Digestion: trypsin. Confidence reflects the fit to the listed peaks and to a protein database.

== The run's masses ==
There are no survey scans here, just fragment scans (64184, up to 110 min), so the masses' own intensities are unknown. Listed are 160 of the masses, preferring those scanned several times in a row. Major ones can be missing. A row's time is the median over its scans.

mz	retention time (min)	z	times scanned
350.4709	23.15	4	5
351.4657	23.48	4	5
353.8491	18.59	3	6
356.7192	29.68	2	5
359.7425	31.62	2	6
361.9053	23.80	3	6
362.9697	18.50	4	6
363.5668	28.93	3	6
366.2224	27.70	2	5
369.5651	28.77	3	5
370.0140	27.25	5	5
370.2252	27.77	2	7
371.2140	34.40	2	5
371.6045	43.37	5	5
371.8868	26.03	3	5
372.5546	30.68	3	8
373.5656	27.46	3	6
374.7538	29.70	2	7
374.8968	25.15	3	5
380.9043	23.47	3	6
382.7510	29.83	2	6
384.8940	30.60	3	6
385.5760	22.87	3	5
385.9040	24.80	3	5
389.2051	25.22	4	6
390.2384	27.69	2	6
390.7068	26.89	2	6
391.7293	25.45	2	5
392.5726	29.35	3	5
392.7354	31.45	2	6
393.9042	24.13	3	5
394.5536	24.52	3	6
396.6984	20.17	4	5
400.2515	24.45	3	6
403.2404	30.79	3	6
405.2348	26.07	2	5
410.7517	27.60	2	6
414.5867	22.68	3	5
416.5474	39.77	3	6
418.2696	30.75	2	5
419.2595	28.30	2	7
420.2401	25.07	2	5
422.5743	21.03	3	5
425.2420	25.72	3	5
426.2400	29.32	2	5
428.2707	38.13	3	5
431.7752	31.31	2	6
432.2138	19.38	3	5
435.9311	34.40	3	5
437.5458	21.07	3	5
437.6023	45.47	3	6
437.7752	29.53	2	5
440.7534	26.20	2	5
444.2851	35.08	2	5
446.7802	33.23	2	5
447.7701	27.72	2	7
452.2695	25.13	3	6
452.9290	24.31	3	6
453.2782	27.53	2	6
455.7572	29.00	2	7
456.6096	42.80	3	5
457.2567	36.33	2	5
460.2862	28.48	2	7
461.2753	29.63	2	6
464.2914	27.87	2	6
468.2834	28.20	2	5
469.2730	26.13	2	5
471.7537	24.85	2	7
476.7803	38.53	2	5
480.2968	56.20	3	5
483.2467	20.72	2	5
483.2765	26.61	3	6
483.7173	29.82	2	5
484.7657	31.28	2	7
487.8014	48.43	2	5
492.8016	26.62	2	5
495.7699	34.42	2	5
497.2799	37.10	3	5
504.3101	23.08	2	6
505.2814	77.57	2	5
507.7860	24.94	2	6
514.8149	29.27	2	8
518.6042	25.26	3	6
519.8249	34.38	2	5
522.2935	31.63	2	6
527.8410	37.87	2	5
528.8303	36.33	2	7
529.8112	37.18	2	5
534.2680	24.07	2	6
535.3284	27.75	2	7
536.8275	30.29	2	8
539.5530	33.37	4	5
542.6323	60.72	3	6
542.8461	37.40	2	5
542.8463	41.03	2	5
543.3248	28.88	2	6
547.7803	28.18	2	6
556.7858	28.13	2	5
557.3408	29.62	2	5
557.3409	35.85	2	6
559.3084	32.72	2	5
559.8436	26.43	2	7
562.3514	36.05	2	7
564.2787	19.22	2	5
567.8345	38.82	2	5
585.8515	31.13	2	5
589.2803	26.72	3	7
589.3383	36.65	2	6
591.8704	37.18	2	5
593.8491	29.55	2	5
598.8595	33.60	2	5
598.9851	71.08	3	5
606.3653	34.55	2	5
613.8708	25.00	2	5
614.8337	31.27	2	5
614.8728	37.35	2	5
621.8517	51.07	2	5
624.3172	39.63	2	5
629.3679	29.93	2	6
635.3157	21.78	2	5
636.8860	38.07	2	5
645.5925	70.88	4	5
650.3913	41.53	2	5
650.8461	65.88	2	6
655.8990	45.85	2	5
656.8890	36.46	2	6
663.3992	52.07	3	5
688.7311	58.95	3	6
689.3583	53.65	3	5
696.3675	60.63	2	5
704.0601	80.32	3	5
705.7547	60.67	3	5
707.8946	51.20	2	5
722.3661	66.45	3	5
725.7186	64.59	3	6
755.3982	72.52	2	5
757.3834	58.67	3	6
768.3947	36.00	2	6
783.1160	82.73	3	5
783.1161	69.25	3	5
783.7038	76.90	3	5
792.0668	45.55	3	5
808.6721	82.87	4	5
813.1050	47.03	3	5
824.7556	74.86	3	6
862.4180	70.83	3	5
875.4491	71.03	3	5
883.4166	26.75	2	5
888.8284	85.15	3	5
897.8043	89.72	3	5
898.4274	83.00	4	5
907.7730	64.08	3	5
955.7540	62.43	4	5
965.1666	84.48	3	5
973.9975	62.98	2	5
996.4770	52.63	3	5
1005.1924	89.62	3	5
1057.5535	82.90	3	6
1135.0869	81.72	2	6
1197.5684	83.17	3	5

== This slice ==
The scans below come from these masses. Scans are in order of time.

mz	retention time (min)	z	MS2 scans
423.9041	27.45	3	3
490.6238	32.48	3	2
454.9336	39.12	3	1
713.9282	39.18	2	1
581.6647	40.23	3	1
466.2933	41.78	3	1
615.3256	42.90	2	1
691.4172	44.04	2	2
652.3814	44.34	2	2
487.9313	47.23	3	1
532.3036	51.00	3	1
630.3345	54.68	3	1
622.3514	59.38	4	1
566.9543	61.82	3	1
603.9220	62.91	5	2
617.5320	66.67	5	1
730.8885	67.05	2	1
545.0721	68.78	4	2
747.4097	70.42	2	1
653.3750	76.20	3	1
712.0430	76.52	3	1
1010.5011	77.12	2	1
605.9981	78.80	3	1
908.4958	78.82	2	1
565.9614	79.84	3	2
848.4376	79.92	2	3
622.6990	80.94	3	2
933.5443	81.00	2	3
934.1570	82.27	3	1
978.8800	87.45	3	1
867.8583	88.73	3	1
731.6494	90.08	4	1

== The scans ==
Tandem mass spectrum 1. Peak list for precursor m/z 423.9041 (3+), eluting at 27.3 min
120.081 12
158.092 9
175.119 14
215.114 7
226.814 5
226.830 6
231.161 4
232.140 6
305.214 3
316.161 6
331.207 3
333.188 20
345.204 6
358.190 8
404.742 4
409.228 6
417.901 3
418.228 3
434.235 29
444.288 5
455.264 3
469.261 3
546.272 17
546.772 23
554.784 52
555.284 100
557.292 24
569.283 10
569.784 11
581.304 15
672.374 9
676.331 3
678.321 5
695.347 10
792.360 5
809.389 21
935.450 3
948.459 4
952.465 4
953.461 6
Putative IDs:
- [TMTpro]-RNNFTTGR: 99%
Interpreted peaks: 434.24: y4, 809.39: y7, 333.19: y3, 581.30: y5, 175.12: y1, 120.08: immonium F, 695.35: y6, 672.37: b3-NH3, 158.09: y1-NH3, 215.11: y2-NH3, 232.14: y2, 316.16: y3-NH3, 345.20: b3++, 792.36: y7-NH3, 678.32: y6-NH3, 231.16: b1++, 418.23: prec-NH3+++, 417.90: prec-H2O+++, 305.21: tag ion, 469.26: b5++

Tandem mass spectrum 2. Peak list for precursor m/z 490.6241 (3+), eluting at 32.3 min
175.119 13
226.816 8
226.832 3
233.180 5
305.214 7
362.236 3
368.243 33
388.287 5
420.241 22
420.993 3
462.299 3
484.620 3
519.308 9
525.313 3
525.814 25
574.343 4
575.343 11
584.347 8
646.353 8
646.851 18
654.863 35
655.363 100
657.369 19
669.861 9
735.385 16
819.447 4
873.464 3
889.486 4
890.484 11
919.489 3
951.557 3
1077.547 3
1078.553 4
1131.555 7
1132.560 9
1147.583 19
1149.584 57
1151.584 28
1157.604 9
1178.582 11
Putative IDs:
- [TMTpro]-DVTDK[TMTpro]QR: 99%
Interpreted peaks: 368.24: y3++, 525.81: y6++, 420.24: b1, 735.39: b4, 175.12: y1, 575.34: b5-H2O++, 519.31: b2, 584.35: b5++, 305.21: tag ion, 951.56: y5, 484.62: prec-H2O+++

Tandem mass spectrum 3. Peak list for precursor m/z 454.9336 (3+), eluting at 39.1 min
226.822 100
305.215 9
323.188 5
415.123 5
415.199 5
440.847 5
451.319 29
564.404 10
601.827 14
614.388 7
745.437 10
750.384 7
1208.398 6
Putative IDs: no confident match

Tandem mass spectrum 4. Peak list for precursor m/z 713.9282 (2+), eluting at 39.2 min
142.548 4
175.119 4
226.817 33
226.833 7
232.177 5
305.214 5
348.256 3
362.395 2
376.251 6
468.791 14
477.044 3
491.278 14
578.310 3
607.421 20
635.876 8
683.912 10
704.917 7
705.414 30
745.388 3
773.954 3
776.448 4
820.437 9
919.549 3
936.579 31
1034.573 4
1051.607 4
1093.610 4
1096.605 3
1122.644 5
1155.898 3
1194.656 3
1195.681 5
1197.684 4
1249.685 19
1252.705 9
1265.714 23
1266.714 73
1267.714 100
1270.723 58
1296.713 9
Putative IDs:
- [TMTpro]-ADSLEK[TMTpro]R: 90%
Interpreted peaks: 936.58: y5, 705.41: prec-NH3++, 607.42: y2, 468.79: y5++, 491.28: b2, 820.44: b5, 704.92: prec-H2O++, 376.25: b1, 305.21: tag ion, 1051.61: y6, 175.12: y1, 1034.57: y6-NH3, 919.55: y5-NH3, 348.26: a1, 578.31: b3

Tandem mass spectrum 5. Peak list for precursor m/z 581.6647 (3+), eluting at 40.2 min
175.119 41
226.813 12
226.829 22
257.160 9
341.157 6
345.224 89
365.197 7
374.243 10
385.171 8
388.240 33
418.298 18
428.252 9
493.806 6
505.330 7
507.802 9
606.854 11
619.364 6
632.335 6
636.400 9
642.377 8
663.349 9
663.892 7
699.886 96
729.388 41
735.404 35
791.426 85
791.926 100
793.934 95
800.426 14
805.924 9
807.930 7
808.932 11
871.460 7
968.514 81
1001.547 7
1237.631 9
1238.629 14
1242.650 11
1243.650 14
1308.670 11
Putative IDs:
- [TMTpro]-ISNRPAAPTADAVR: 99%
Interpreted peaks: 699.89: b11++, 345.22: y3, 968.51: y10, 175.12: y1, 729.39: y7, 735.40: b12++, 388.24: b4++, 418.30: b1, 800.43: y8, 606.85: b9++, 1308.67: y13-NH3, 428.25: b5-NH3++, 507.80: b7++, 257.16: y2-NH3, 663.35: y13++, 642.38: b10++, 385.17: int. PTAD, 871.46: y9, 505.33: b2, 365.20: y7++, 632.34: y6

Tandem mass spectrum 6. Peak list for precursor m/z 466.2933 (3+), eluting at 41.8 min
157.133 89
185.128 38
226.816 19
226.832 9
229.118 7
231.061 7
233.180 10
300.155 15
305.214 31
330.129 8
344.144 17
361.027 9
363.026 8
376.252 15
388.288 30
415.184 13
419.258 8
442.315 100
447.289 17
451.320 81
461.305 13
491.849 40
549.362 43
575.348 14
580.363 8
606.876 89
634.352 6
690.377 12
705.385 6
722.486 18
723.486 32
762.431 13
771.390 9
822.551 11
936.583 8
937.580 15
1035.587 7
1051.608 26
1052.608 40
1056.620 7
Putative IDs:
- ALDDVK[TMTpro]K[TMTpro]: 99%
Interpreted peaks: 442.32: y2++, 157.13: a2, 606.88: y5++, 451.32: y1, 549.36: y4++, 491.85: y3++, 185.13: b2, 305.21: tag ion, 344.14: int. LDD, 300.16: b3, 415.18: b4, 762.43: int. DDVK[TMTpro], 330.13: int. DDV, 229.12: int. LD, 231.06: int. DD

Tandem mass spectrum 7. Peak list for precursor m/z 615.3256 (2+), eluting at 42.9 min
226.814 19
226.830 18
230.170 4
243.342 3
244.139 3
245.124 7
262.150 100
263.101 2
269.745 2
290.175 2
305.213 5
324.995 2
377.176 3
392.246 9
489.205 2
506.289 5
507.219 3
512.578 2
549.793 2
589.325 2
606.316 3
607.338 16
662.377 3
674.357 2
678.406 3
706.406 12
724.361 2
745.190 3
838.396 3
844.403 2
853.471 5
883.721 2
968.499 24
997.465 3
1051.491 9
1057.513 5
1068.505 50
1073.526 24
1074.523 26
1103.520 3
Putative IDs:
- [TMTpro]-SNTVFDSR: 99%
Interpreted peaks: 262.15: y2, 968.50: b6, 607.34: b3, 706.41: b4, 392.25: b1, 245.12: y2-NH3, 506.29: b2, 853.47: b5, 305.21: tag ion, 606.32: prec-H2O++, 678.41: a4, 507.22: y4-NH3, 377.18: y3, 838.40: y7, 244.14: y2-H2O, 263.10: int. FD, 589.33: b3-H2O, 724.36: y6

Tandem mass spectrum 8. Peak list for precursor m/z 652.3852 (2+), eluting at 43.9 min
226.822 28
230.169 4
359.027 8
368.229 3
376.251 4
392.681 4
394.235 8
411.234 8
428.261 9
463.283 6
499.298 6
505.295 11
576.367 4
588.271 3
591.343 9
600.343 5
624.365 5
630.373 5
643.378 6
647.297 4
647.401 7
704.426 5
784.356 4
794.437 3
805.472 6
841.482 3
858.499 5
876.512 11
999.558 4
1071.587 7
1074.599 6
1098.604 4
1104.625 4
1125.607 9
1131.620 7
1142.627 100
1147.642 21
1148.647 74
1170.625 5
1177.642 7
Putative IDs:
- [TMTpro]-GTQITAPVGR: 99%
Interpreted peaks: 876.51: b6, 591.34: b3, 428.26: y4, 411.23: y4-NH3, 643.38: prec-H2O++, 805.47: b5, 463.28: b2, 499.30: y5, 704.43: b4, 600.34: y6, 858.50: b6-H2O, 841.48: y8

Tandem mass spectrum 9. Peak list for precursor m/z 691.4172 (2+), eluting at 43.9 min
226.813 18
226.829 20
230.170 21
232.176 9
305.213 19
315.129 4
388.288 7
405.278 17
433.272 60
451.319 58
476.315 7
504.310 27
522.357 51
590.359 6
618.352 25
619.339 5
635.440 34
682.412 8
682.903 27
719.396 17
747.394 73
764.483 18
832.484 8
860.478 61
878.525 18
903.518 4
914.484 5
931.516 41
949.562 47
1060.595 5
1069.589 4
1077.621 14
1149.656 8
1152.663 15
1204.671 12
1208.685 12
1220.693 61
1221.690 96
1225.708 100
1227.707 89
Putative IDs:
- [TMTpro]-QANELAK[TMTpro]: 99%
Interpreted peaks: 747.39: b4, 860.48: b5, 433.27: b1, 451.32: y1, 522.36: y2, 949.56: y6, 931.52: b6, 635.44: y3, 682.90: prec-NH3++, 504.31: b2, 618.35: b3, 305.21: tag ion, 764.48: y4, 878.53: y5, 405.28: a1, 719.40: a4, 682.41: prec-H2O++, 832.48: a5, 476.32: a2, 590.36: a3, 914.48: b6-NH3, 903.52: a6, 315.13: int. ANE

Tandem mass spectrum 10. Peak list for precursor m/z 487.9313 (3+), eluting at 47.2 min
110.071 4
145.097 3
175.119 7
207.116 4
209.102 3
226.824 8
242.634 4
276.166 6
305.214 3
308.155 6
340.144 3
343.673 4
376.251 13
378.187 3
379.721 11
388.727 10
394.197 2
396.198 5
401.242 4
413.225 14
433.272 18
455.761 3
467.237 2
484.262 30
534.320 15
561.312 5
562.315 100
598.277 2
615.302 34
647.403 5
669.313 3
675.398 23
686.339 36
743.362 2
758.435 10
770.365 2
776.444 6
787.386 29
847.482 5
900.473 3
Putative IDs:
- [TMTpro]-AGEITAMAHTR: 99%
Interpreted peaks: 562.32: b3, 686.34: y6, 615.30: y5, 484.26: y4, 787.39: y7, 675.40: b4, 433.27: b2, 534.32: a3, 413.23: y3, 376.25: b1, 758.44: b5-H2O, 175.12: y1, 308.16: y5++, 276.17: y2, 776.44: b5, 647.40: a4, 847.48: b6, 396.20: y3-NH3, 110.07: immonium H, 207.12: y3++, 343.67: y6++, 242.63: y4++, 209.10: int. AH, 900.47: y8, 340.14: int. MAH, 669.31: y6-NH3, 305.21: tag ion, 598.28: y5-NH3, 770.37: y7-NH3, 394.20: y7++, 467.24: y4-NH3

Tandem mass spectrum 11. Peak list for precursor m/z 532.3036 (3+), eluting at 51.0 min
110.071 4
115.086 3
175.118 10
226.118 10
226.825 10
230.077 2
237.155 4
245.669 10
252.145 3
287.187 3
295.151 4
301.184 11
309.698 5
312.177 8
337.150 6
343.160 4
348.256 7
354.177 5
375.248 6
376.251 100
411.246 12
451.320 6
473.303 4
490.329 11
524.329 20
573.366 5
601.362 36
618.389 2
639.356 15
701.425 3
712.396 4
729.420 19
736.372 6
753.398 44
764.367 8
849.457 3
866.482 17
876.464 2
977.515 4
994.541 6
Putative IDs:
- [TMTpro]-APQQINDIVHR: 99%
Interpreted peaks: 376.25: b1, 753.40: y6, 601.36: b3, 524.33: y4, 729.42: b4, 866.48: y7, 639.36: y5, 411.25: y3, 226.12: int. PQ, 175.12: y1, 312.18: y2, 348.26: a1, 994.54: y8, 736.37: y6-NH3, 354.18: int. PQQ, 573.37: a3, 110.07: immonium H, 977.52: y8-NH3, 343.16: int. IND, 712.40: b4-NH3, 295.15: y2-NH3, 473.30: b2, 701.43: a4, 849.46: y7-NH3, 230.08: int. ND

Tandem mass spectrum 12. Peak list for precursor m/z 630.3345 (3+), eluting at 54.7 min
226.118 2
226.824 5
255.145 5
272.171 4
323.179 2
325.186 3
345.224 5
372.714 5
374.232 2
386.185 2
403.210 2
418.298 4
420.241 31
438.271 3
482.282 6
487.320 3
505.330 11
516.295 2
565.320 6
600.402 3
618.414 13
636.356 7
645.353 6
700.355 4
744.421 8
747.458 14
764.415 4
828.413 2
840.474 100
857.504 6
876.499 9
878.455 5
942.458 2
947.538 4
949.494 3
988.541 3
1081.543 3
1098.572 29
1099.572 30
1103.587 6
Putative IDs:
- [TMTpro]-LSLEEANQAM[Oxidation]HGLR: 99%
Interpreted peaks: 747.46: b4, 618.41: b3, 505.33: b2, 876.50: b5, 636.36: y6-CH4SO, 565.32: y5-CH4SO, 482.28: y4, 345.22: y3, 878.46: y8-CH4SO, 947.54: b6, 418.30: b1, 700.36: y6, 764.42: y7-CH4SO, 487.32: b2-H2O, 949.49: y9-CH4SO, 600.40: b3-H2O, 828.41: y7, 942.46: y8

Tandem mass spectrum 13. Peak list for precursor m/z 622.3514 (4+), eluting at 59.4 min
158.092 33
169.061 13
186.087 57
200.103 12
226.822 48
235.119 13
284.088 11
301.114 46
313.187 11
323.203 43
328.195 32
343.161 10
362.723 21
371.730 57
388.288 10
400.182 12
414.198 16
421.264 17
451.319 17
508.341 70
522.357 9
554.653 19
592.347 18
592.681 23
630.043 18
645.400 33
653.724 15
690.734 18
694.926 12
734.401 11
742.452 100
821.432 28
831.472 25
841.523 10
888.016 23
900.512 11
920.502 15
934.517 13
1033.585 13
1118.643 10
Putative IDs:
- NADVQAIISADK[TMTpro]DVPHGK[TMTpro]: 99%
Interpreted peaks: 742.45: y4, 508.34: y2, 186.09: b2, 371.73: y4++, 301.11: b3, 323.20: y3++, 158.09: a2, 645.40: y3, 831.47: y10++, 592.68: y11+++ iso1, 888.02: y11++, 554.65: y10+++, 630.04: y12+++, 592.35: y11+++, 451.32: y1, 421.26: y5++, 414.20: int. ADVQ, 653.72: y13+++, 169.06: b2-NH3, 235.12: int. PH, 400.18: b4, 200.10: int. QA, 694.93: y7++, 313.19: int. QAI, 284.09: b3-NH3, 734.40: int. ADK[TMTpro]D, 841.52: y5, 343.16: int. DVQ

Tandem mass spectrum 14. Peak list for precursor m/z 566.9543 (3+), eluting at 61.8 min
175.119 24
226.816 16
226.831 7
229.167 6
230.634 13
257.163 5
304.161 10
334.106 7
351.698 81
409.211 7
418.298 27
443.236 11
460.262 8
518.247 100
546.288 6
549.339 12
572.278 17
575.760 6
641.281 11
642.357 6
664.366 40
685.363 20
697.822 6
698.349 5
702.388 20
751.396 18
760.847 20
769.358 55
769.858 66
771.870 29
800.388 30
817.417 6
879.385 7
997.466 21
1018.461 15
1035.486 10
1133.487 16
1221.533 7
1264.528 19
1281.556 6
Putative IDs:
- [TMTpro]-LMDSMDLERER: 99%
Interpreted peaks: 518.25: y8++, 351.70: y5++, 664.37: b3, 800.39: y6-NH3, 418.30: b1, 175.12: y1, 997.47: b6, 702.39: y5, 685.36: y5-NH3, 1264.53: y10-NH3, 751.40: b4, 572.28: y4-NH3, 1133.49: y9-NH3, 1018.46: y8-NH3, 230.63: y3++, 549.34: b2, 641.28: y10++, 443.24: y3-NH3, 1035.49: y8, 304.16: y2, 460.26: y3, 334.11: int. MDS, 409.21: y6++, 575.76: y9++, 1281.56: y10, 817.42: y6, 698.35: b9++

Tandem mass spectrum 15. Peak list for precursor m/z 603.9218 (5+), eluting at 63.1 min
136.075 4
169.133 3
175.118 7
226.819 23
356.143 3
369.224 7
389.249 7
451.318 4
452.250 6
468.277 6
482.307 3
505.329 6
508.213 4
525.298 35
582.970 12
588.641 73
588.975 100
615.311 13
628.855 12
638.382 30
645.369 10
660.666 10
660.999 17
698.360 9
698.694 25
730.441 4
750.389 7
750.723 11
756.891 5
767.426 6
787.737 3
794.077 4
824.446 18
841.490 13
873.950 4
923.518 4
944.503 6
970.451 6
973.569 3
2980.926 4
Putative IDs:
- [TMTpro]-YGLEGVITDPHTGDRRPLTEDTLR: 99%
Interpreted peaks: 588.98: y15+++ iso1, 588.64: y15+++, 525.30: b2, 638.38: b3, 824.45: b5, 661.00: y17+++ iso1, 615.31: y5-H2O, 628.86: y10++, 750.72: y20+++ iso1, 660.67: y17+++, 698.36: y18+++, 750.39: y20+++, 389.25: y3, 175.12: y1, 767.43: b4, 944.50: y8, 468.28: b1, 756.89: y13-NH3++, 136.08: immonium Y, 873.95: y15-NH3++, 923.52: b6, 508.21: int. PHTGD

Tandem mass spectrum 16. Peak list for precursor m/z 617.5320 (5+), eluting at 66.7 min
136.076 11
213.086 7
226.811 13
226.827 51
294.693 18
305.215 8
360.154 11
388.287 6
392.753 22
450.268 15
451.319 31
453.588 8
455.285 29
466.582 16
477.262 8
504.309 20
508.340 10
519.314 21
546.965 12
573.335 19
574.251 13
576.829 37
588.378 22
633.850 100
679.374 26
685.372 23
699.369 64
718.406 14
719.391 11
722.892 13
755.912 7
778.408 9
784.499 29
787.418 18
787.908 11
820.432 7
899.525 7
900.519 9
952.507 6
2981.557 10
Putative IDs:
- [TMTpro]-GDK[TMTpro]QDNMIESPDFVDPVHK[TMTpro]: 99%
Interpreted peaks: 633.85: b6++, 699.37: b7++, 576.83: b5++, 451.32: y1, 455.29: b3++, 784.50: y4, 679.37: y9++, 588.38: y2, 392.75: y4++, 519.31: b4++, 573.34: y7++, 787.42: y11++, 294.69: y2++, 450.27: y5++, 574.25: int. PDFVD, 722.89: y10++, 360.15: int. PDF, 778.41: y11-H2O++, 305.22: tag ion, 477.26: b2, 755.91: b8++, 213.09: int. PD, 899.53: y5, 820.43: b9++

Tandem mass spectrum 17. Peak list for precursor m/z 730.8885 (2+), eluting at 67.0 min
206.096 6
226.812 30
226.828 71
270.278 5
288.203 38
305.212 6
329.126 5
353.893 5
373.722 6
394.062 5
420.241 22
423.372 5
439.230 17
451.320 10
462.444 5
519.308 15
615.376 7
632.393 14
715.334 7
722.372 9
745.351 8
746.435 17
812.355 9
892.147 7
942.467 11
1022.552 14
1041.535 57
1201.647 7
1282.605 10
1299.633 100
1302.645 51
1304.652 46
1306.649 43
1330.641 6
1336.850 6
Putative IDs:
- [TMTpro]-DVINFETYR: 99%
Interpreted peaks: 1041.54: y8, 420.24: b1, 439.23: y3, 746.44: b4, 519.31: b2, 632.39: b3, 1022.55: b6, 942.47: y7, 812.36: y6-NH3, 722.37: prec-NH3++, 715.33: y5, 305.21: tag ion

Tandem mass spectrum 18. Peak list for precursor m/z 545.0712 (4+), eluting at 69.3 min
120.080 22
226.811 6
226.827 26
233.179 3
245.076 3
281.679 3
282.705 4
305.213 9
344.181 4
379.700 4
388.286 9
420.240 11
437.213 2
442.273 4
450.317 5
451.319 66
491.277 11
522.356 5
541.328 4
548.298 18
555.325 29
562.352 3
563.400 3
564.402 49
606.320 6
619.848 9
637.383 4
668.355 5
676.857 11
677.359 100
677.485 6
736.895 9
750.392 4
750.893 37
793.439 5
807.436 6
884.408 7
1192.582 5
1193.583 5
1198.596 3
Putative IDs:
- [TMTpro]-DAGEK[TMTpro]EDFLLK[TMTpro]: 99%
Interpreted peaks: 677.36: b7++, 451.32: y1, 564.40: y2, 750.89: b8++, 555.33: b5++, 120.08: immonium F, 548.30: b3, 491.28: b2, 420.24: b1, 619.85: b6++, 305.21: tag ion, 807.44: b9++, 677.49: y3, 668.36: b7-H2O++, 282.71: y2++, 562.35: int. EK[TMTpro], 245.08: int. ED

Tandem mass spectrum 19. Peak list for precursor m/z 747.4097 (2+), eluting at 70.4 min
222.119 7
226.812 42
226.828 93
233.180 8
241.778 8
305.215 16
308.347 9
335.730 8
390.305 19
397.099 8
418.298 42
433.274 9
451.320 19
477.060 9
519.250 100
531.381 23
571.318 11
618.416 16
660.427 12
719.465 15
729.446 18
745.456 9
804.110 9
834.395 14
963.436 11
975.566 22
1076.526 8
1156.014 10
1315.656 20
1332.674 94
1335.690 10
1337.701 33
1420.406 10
Putative IDs:
- [TMTpro]-LLESIDGATDR: 90%
Interpreted peaks: 519.25: y5, 418.30: b1, 531.38: b2, 975.57: b6, 390.31: a1, 729.45: b4-H2O, 305.22: tag ion, 834.40: y8, 660.43: b3, 963.44: y9, 1076.53: y10

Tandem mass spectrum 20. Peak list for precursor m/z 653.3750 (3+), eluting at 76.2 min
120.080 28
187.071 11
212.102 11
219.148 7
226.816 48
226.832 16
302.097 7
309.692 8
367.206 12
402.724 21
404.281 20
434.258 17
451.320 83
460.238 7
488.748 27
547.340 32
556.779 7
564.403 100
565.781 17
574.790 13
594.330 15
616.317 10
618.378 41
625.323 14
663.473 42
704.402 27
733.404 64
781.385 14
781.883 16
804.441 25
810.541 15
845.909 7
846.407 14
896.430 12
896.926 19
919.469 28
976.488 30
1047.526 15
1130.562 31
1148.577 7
Putative IDs:
- [TMTpro]-EIADADGATFVLK[TMTpro]: 99%
Interpreted peaks: 564.40: y2, 451.32: y1, 733.40: b4, 663.47: y3, 618.38: b3, 547.34: b2, 1130.56: b9-H2O, 976.49: b7, 120.08: immonium F, 919.47: b6, 804.44: b5, 434.26: b1, 810.54: y4, 1047.53: b8, 187.07: int. AD, 1148.58: b9, 302.10: int. DAD

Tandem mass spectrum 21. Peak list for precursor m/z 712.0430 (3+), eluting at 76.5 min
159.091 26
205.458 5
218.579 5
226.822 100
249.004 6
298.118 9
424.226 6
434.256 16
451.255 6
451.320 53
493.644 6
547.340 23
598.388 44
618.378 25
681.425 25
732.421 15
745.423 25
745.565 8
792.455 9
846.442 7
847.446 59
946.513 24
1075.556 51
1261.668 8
Putative IDs:
- [TMTpro]-ELANDVEWQM[Oxidation]FK[TMTpro]: 99%
Interpreted peaks: 847.45: b5, 451.32: y1, 1075.56: b7, 598.39: y2, 159.09: immonium W, 681.43: y3-CH4SO, 745.42: y3, 618.38: b3, 946.51: b6, 547.34: b2, 434.26: b1, 732.42: b4

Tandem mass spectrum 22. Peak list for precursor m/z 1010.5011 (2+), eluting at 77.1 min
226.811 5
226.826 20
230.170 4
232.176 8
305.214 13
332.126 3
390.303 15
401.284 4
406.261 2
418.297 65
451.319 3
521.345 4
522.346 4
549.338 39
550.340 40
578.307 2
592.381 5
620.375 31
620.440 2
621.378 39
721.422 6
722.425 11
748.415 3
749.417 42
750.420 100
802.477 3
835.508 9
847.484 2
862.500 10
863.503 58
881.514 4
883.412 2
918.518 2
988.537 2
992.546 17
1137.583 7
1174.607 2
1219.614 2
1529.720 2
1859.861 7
Putative IDs:
- [TMTpro]-GENYDGTTGSFADLLR: 60%
Interpreted peaks: 305.21: tag ion, 1137.58: y11, 401.28: y3, 883.41: b5, 1529.72: y14

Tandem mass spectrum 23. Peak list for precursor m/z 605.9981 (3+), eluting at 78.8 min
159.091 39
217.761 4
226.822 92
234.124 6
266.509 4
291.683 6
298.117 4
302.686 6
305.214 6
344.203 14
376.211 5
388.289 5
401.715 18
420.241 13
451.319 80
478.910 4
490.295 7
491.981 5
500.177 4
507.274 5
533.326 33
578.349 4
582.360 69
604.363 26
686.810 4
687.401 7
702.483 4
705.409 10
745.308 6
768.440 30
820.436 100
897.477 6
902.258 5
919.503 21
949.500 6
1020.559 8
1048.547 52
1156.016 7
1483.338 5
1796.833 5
Putative IDs:
- [TMTpro]-DIATN[Deamidated]VEWMK[TMTpro]: 99%
Interpreted peaks: 820.44: b5, 451.32: y1, 582.36: y2, 1048.55: b7, 159.09: immonium W, 533.33: b2, 768.44: y3, 604.36: b3, 919.50: b6, 420.24: b1, 705.41: b4, 1020.56: a7, 687.40: b4-H2O, 291.68: y2++, 305.21: tag ion, 897.48: y4, 376.21: y3-NH3++

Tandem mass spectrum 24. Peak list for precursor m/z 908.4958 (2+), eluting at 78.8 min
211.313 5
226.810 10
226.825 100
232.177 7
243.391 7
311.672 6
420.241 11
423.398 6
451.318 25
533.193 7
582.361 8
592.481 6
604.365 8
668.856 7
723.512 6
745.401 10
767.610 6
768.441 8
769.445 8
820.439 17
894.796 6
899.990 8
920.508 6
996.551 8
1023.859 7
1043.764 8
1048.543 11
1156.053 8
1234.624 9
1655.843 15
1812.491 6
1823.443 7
Same neutral mass as scan 23, in a different charge state and at about the same time. Shared peaks include that scan's b1, b3, b5, b7, y1, y2 and y3.
Putative IDs:
- [TMTpro]-DIATN[Deamidated]VEWMK[TMTpro]: 98%
Interpreted peaks: 451.32: y1, 820.44: b5, 420.24: b1, 1048.54: b7, 1234.62: b8, 996.55: y5, 899.99: prec-NH3++, 582.36: y2, 768.44: y3, 604.37: b3

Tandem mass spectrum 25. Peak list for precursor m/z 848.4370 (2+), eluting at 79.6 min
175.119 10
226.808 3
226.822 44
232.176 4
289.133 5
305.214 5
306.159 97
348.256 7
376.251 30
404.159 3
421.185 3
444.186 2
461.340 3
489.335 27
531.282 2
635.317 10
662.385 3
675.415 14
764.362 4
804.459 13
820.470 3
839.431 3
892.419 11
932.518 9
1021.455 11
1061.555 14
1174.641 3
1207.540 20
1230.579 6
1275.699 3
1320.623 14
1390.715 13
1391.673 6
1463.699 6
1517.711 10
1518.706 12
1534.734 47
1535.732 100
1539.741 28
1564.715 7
Putative IDs:
- [TMTpro]-AIWEQELTDMR: 99%
Interpreted peaks: 306.16: y2, 376.25: b1, 489.34: b2, 1207.54: y9, 675.42: b3, 1320.62: y10, 1061.56: b6, 1390.72: b9, 804.46: b4, 1021.46: y8, 892.42: y7, 635.32: y5, 175.12: y1, 932.52: b5, 348.26: a1, 305.21: tag ion, 289.13: y2-NH3, 764.36: y6, 421.19: y3, 404.16: y3-NH3, 461.34: a2, 1174.64: b7, 839.43: prec-H2O++, 1275.70: b8, 444.19: int. WEQ

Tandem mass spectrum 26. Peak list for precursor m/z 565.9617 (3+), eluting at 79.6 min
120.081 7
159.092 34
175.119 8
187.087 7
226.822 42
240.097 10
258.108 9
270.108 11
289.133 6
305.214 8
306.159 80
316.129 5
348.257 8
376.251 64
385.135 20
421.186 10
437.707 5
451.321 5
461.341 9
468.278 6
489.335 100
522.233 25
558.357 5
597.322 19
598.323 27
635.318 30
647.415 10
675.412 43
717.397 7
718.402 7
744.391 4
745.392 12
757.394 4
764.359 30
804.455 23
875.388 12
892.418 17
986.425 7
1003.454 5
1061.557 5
The same neutral mass as scan 25, in a different charge state and at about the same time. Recurring here: that scan's b4, b6, y1, y2, y3, y5, y6 and y7.
Putative IDs:
- [TMTpro]-AIWEQELTDMR: 99%
Interpreted peaks: 489.34: b2, 306.16: y2, 376.25: b1, 675.41: b3, 159.09: immonium W, 635.32: y5, 764.36: y6, 522.23: y4, 804.46: b4, 892.42: y7, 875.39: y7-NH3, 240.10: int. EQ-H2O, 421.19: y3, 647.42: a3, 258.11: int. EQ, 461.34: a2, 348.26: a1, 175.12: y1, 305.21: tag ion, 289.13: y2-NH3, 1061.56: b6, 437.71: y7-H2O++, 316.13: int. WE, 1003.45: y8-H2O

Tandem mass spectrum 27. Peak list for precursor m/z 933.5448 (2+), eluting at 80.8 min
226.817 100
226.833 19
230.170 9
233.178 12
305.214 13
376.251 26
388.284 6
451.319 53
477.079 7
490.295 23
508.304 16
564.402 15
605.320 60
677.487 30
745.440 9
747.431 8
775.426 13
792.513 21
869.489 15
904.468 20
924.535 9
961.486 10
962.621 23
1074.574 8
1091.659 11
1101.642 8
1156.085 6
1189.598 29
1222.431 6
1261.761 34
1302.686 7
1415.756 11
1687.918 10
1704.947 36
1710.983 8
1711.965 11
Putative IDs:
- [TMTpro]-ANN[Deamidated]GIEGIDLLK[TMTpro]: 99%
Interpreted peaks: 605.32: b3, 451.32: y1, 1261.76: y9, 677.49: y3, 1189.60: b9, 376.25: b1, 490.30: b2, 962.62: y6, 792.51: y4, 904.47: b6, 564.40: y2, 775.43: b5, 305.21: tag ion, 1091.66: y7, 1415.76: b11, 961.49: b7, 924.54: prec-H2O++, 747.43: a5, 1074.57: b8, 1302.69: b10

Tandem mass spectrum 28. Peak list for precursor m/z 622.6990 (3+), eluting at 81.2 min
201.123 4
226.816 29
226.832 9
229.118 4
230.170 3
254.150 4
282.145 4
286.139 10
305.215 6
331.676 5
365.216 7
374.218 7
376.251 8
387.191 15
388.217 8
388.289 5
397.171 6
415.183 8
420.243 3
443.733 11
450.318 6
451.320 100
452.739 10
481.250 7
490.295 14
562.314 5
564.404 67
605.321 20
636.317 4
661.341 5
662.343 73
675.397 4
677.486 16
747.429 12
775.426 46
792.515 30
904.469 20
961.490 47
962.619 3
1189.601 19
Same neutral mass as scan 27, at another charge and at about the same time. Shared peaks include that scan's b6, b7, b9, y1, y2, y3, y4 and y6.
Putative IDs:
- [TMTpro]-ANN[Deamidated]GIEGIDLLK[TMTpro]: 98%
Interpreted peaks: 451.32: y1, 662.34: b4, 564.40: y2, 961.49: b7, 775.43: b5, 792.52: y4, 605.32: b3, 904.47: b6, 1189.60: b9, 677.49: y3, 490.30: b2, 747.43: a5, 286.14: int. N[Deamidated]GI, 376.25: b1, 415.18: int. N[Deamidated]GIE, 305.22: tag ion, 201.12: int. ID-CO, 229.12: int. ID, 962.62: y6

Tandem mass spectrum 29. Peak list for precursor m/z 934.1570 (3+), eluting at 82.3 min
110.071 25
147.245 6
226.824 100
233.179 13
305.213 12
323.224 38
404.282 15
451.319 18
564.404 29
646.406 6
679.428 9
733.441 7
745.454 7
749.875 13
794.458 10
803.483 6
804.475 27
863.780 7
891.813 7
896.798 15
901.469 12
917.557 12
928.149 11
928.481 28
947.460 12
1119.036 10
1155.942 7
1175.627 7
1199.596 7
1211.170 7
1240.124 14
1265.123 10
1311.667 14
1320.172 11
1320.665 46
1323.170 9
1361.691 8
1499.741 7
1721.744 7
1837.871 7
Putative IDs:
- [TMTpro]-VLESAIANAEHNDGAD[Dehydrated]IDDLK[TMTpro]: 45%
- [TMTpro]-VLESAIANAEHND[Dehydrated]GADIDDLK[TMTpro]: 40%
The peaks do not settle the modification site.
Interpreted peaks, taking the likeliest candidate: 564.40: y2, 928.48: prec-NH3+++, 804.48: b5, 110.07: immonium H, 451.32: y1, 404.28: b1, 749.88: y11++, 305.21: tag ion, 917.56: b6, 947.46: b16++, 928.15: prec-H2O+++, 794.46: y4, 1119.04: b19++, 679.43: y3, 1361.69: y10, 733.44: b4, 646.41: b3

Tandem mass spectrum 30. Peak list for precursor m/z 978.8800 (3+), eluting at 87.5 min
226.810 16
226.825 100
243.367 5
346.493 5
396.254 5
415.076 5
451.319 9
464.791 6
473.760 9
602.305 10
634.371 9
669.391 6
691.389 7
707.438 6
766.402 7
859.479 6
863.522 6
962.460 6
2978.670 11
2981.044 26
Putative IDs:
- [TMTpro]-TDLGPASQEVDLIISVEGVQQK[TMTpro]: 90%
Interpreted peaks: 634.37: b3, 451.32: y1, 691.39: b4, 863.52: y5, 859.48: b6, 707.44: y3

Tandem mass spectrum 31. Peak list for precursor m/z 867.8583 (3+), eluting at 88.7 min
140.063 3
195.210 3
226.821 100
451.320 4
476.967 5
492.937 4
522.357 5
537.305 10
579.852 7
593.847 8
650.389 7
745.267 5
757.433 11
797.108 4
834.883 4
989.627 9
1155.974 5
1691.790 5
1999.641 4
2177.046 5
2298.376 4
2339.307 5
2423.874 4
Putative IDs:
- [TMTpro]-LGVASHFGLLVDVPTIGVAK[TMTpro]: 90%
Interpreted peaks: 757.43: b12++, 537.31: b8++, 989.63: y7, 593.85: b9++, 650.39: b10++, 522.36: y2, 451.32: y1

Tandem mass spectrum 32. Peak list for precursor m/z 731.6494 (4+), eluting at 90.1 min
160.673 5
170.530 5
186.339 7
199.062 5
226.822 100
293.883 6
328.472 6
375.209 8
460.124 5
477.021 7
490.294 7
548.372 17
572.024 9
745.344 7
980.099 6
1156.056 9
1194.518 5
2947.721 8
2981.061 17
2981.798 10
Putative IDs: unidentified

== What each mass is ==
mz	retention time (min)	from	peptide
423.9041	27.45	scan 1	[TMTpro]-RNNFTTGR
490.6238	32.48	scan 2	[TMTpro]-DVTDK[TMTpro]QR
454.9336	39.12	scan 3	no label
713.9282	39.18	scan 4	[TMTpro]-ADSLEK[TMTpro]R
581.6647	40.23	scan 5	[TMTpro]-ISNRPAAPTADAVR
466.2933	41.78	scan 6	ALDDVK[TMTpro]K[TMTpro]
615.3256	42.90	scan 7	[TMTpro]-SNTVFDSR
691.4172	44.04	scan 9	[TMTpro]-QANELAK[TMTpro]
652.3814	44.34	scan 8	[TMTpro]-GTQITAPVGR
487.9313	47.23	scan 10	[TMTpro]-AGEITAMAHTR
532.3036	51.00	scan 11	[TMTpro]-APQQINDIVHR
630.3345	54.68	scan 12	[TMTpro]-LSLEEANQAM[Oxidation]HGLR
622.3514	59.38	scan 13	NADVQAIISADK[TMTpro]DVPHGK[TMTpro]
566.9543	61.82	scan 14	[TMTpro]-LMDSMDLERER
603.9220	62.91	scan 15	[TMTpro]-YGLEGVITDPHTGDRRPLTEDTLR
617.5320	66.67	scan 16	[TMTpro]-GDK[TMTpro]QDNMIESPDFVDPVHK[TMTpro]
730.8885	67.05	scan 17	[TMTpro]-DVINFETYR
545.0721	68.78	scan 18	[TMTpro]-DAGEK[TMTpro]EDFLLK[TMTpro]
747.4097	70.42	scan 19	[TMTpro]-LLESIDGATDR
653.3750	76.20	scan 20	[TMTpro]-EIADADGATFVLK[TMTpro]
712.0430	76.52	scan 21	[TMTpro]-ELANDVEWQM[Oxidation]FK[TMTpro]
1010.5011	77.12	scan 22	[TMTpro]-GENYDGTTGSFADLLR (uncertain)
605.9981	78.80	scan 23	[TMTpro]-DIATN[Deamidated]VEWMK[TMTpro]
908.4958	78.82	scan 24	[TMTpro]-DIATN[Deamidated]VEWMK[TMTpro]
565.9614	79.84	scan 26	[TMTpro]-AIWEQELTDMR
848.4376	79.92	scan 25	[TMTpro]-AIWEQELTDMR
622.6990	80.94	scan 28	[TMTpro]-ANN[Deamidated]GIEGIDLLK[TMTpro]
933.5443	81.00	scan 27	[TMTpro]-ANN[Deamidated]GIEGIDLLK[TMTpro]
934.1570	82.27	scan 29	[TMTpro]-VLESAIANAEHNDGAD[Dehydrated]IDDLK[TMTpro] (site uncertain)
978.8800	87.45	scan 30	[TMTpro]-TDLGPASQEVDLIISVEGVQQK[TMTpro]
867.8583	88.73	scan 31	[TMTpro]-LGVASHFGLLVDVPTIGVAK[TMTpro]
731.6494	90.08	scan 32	no label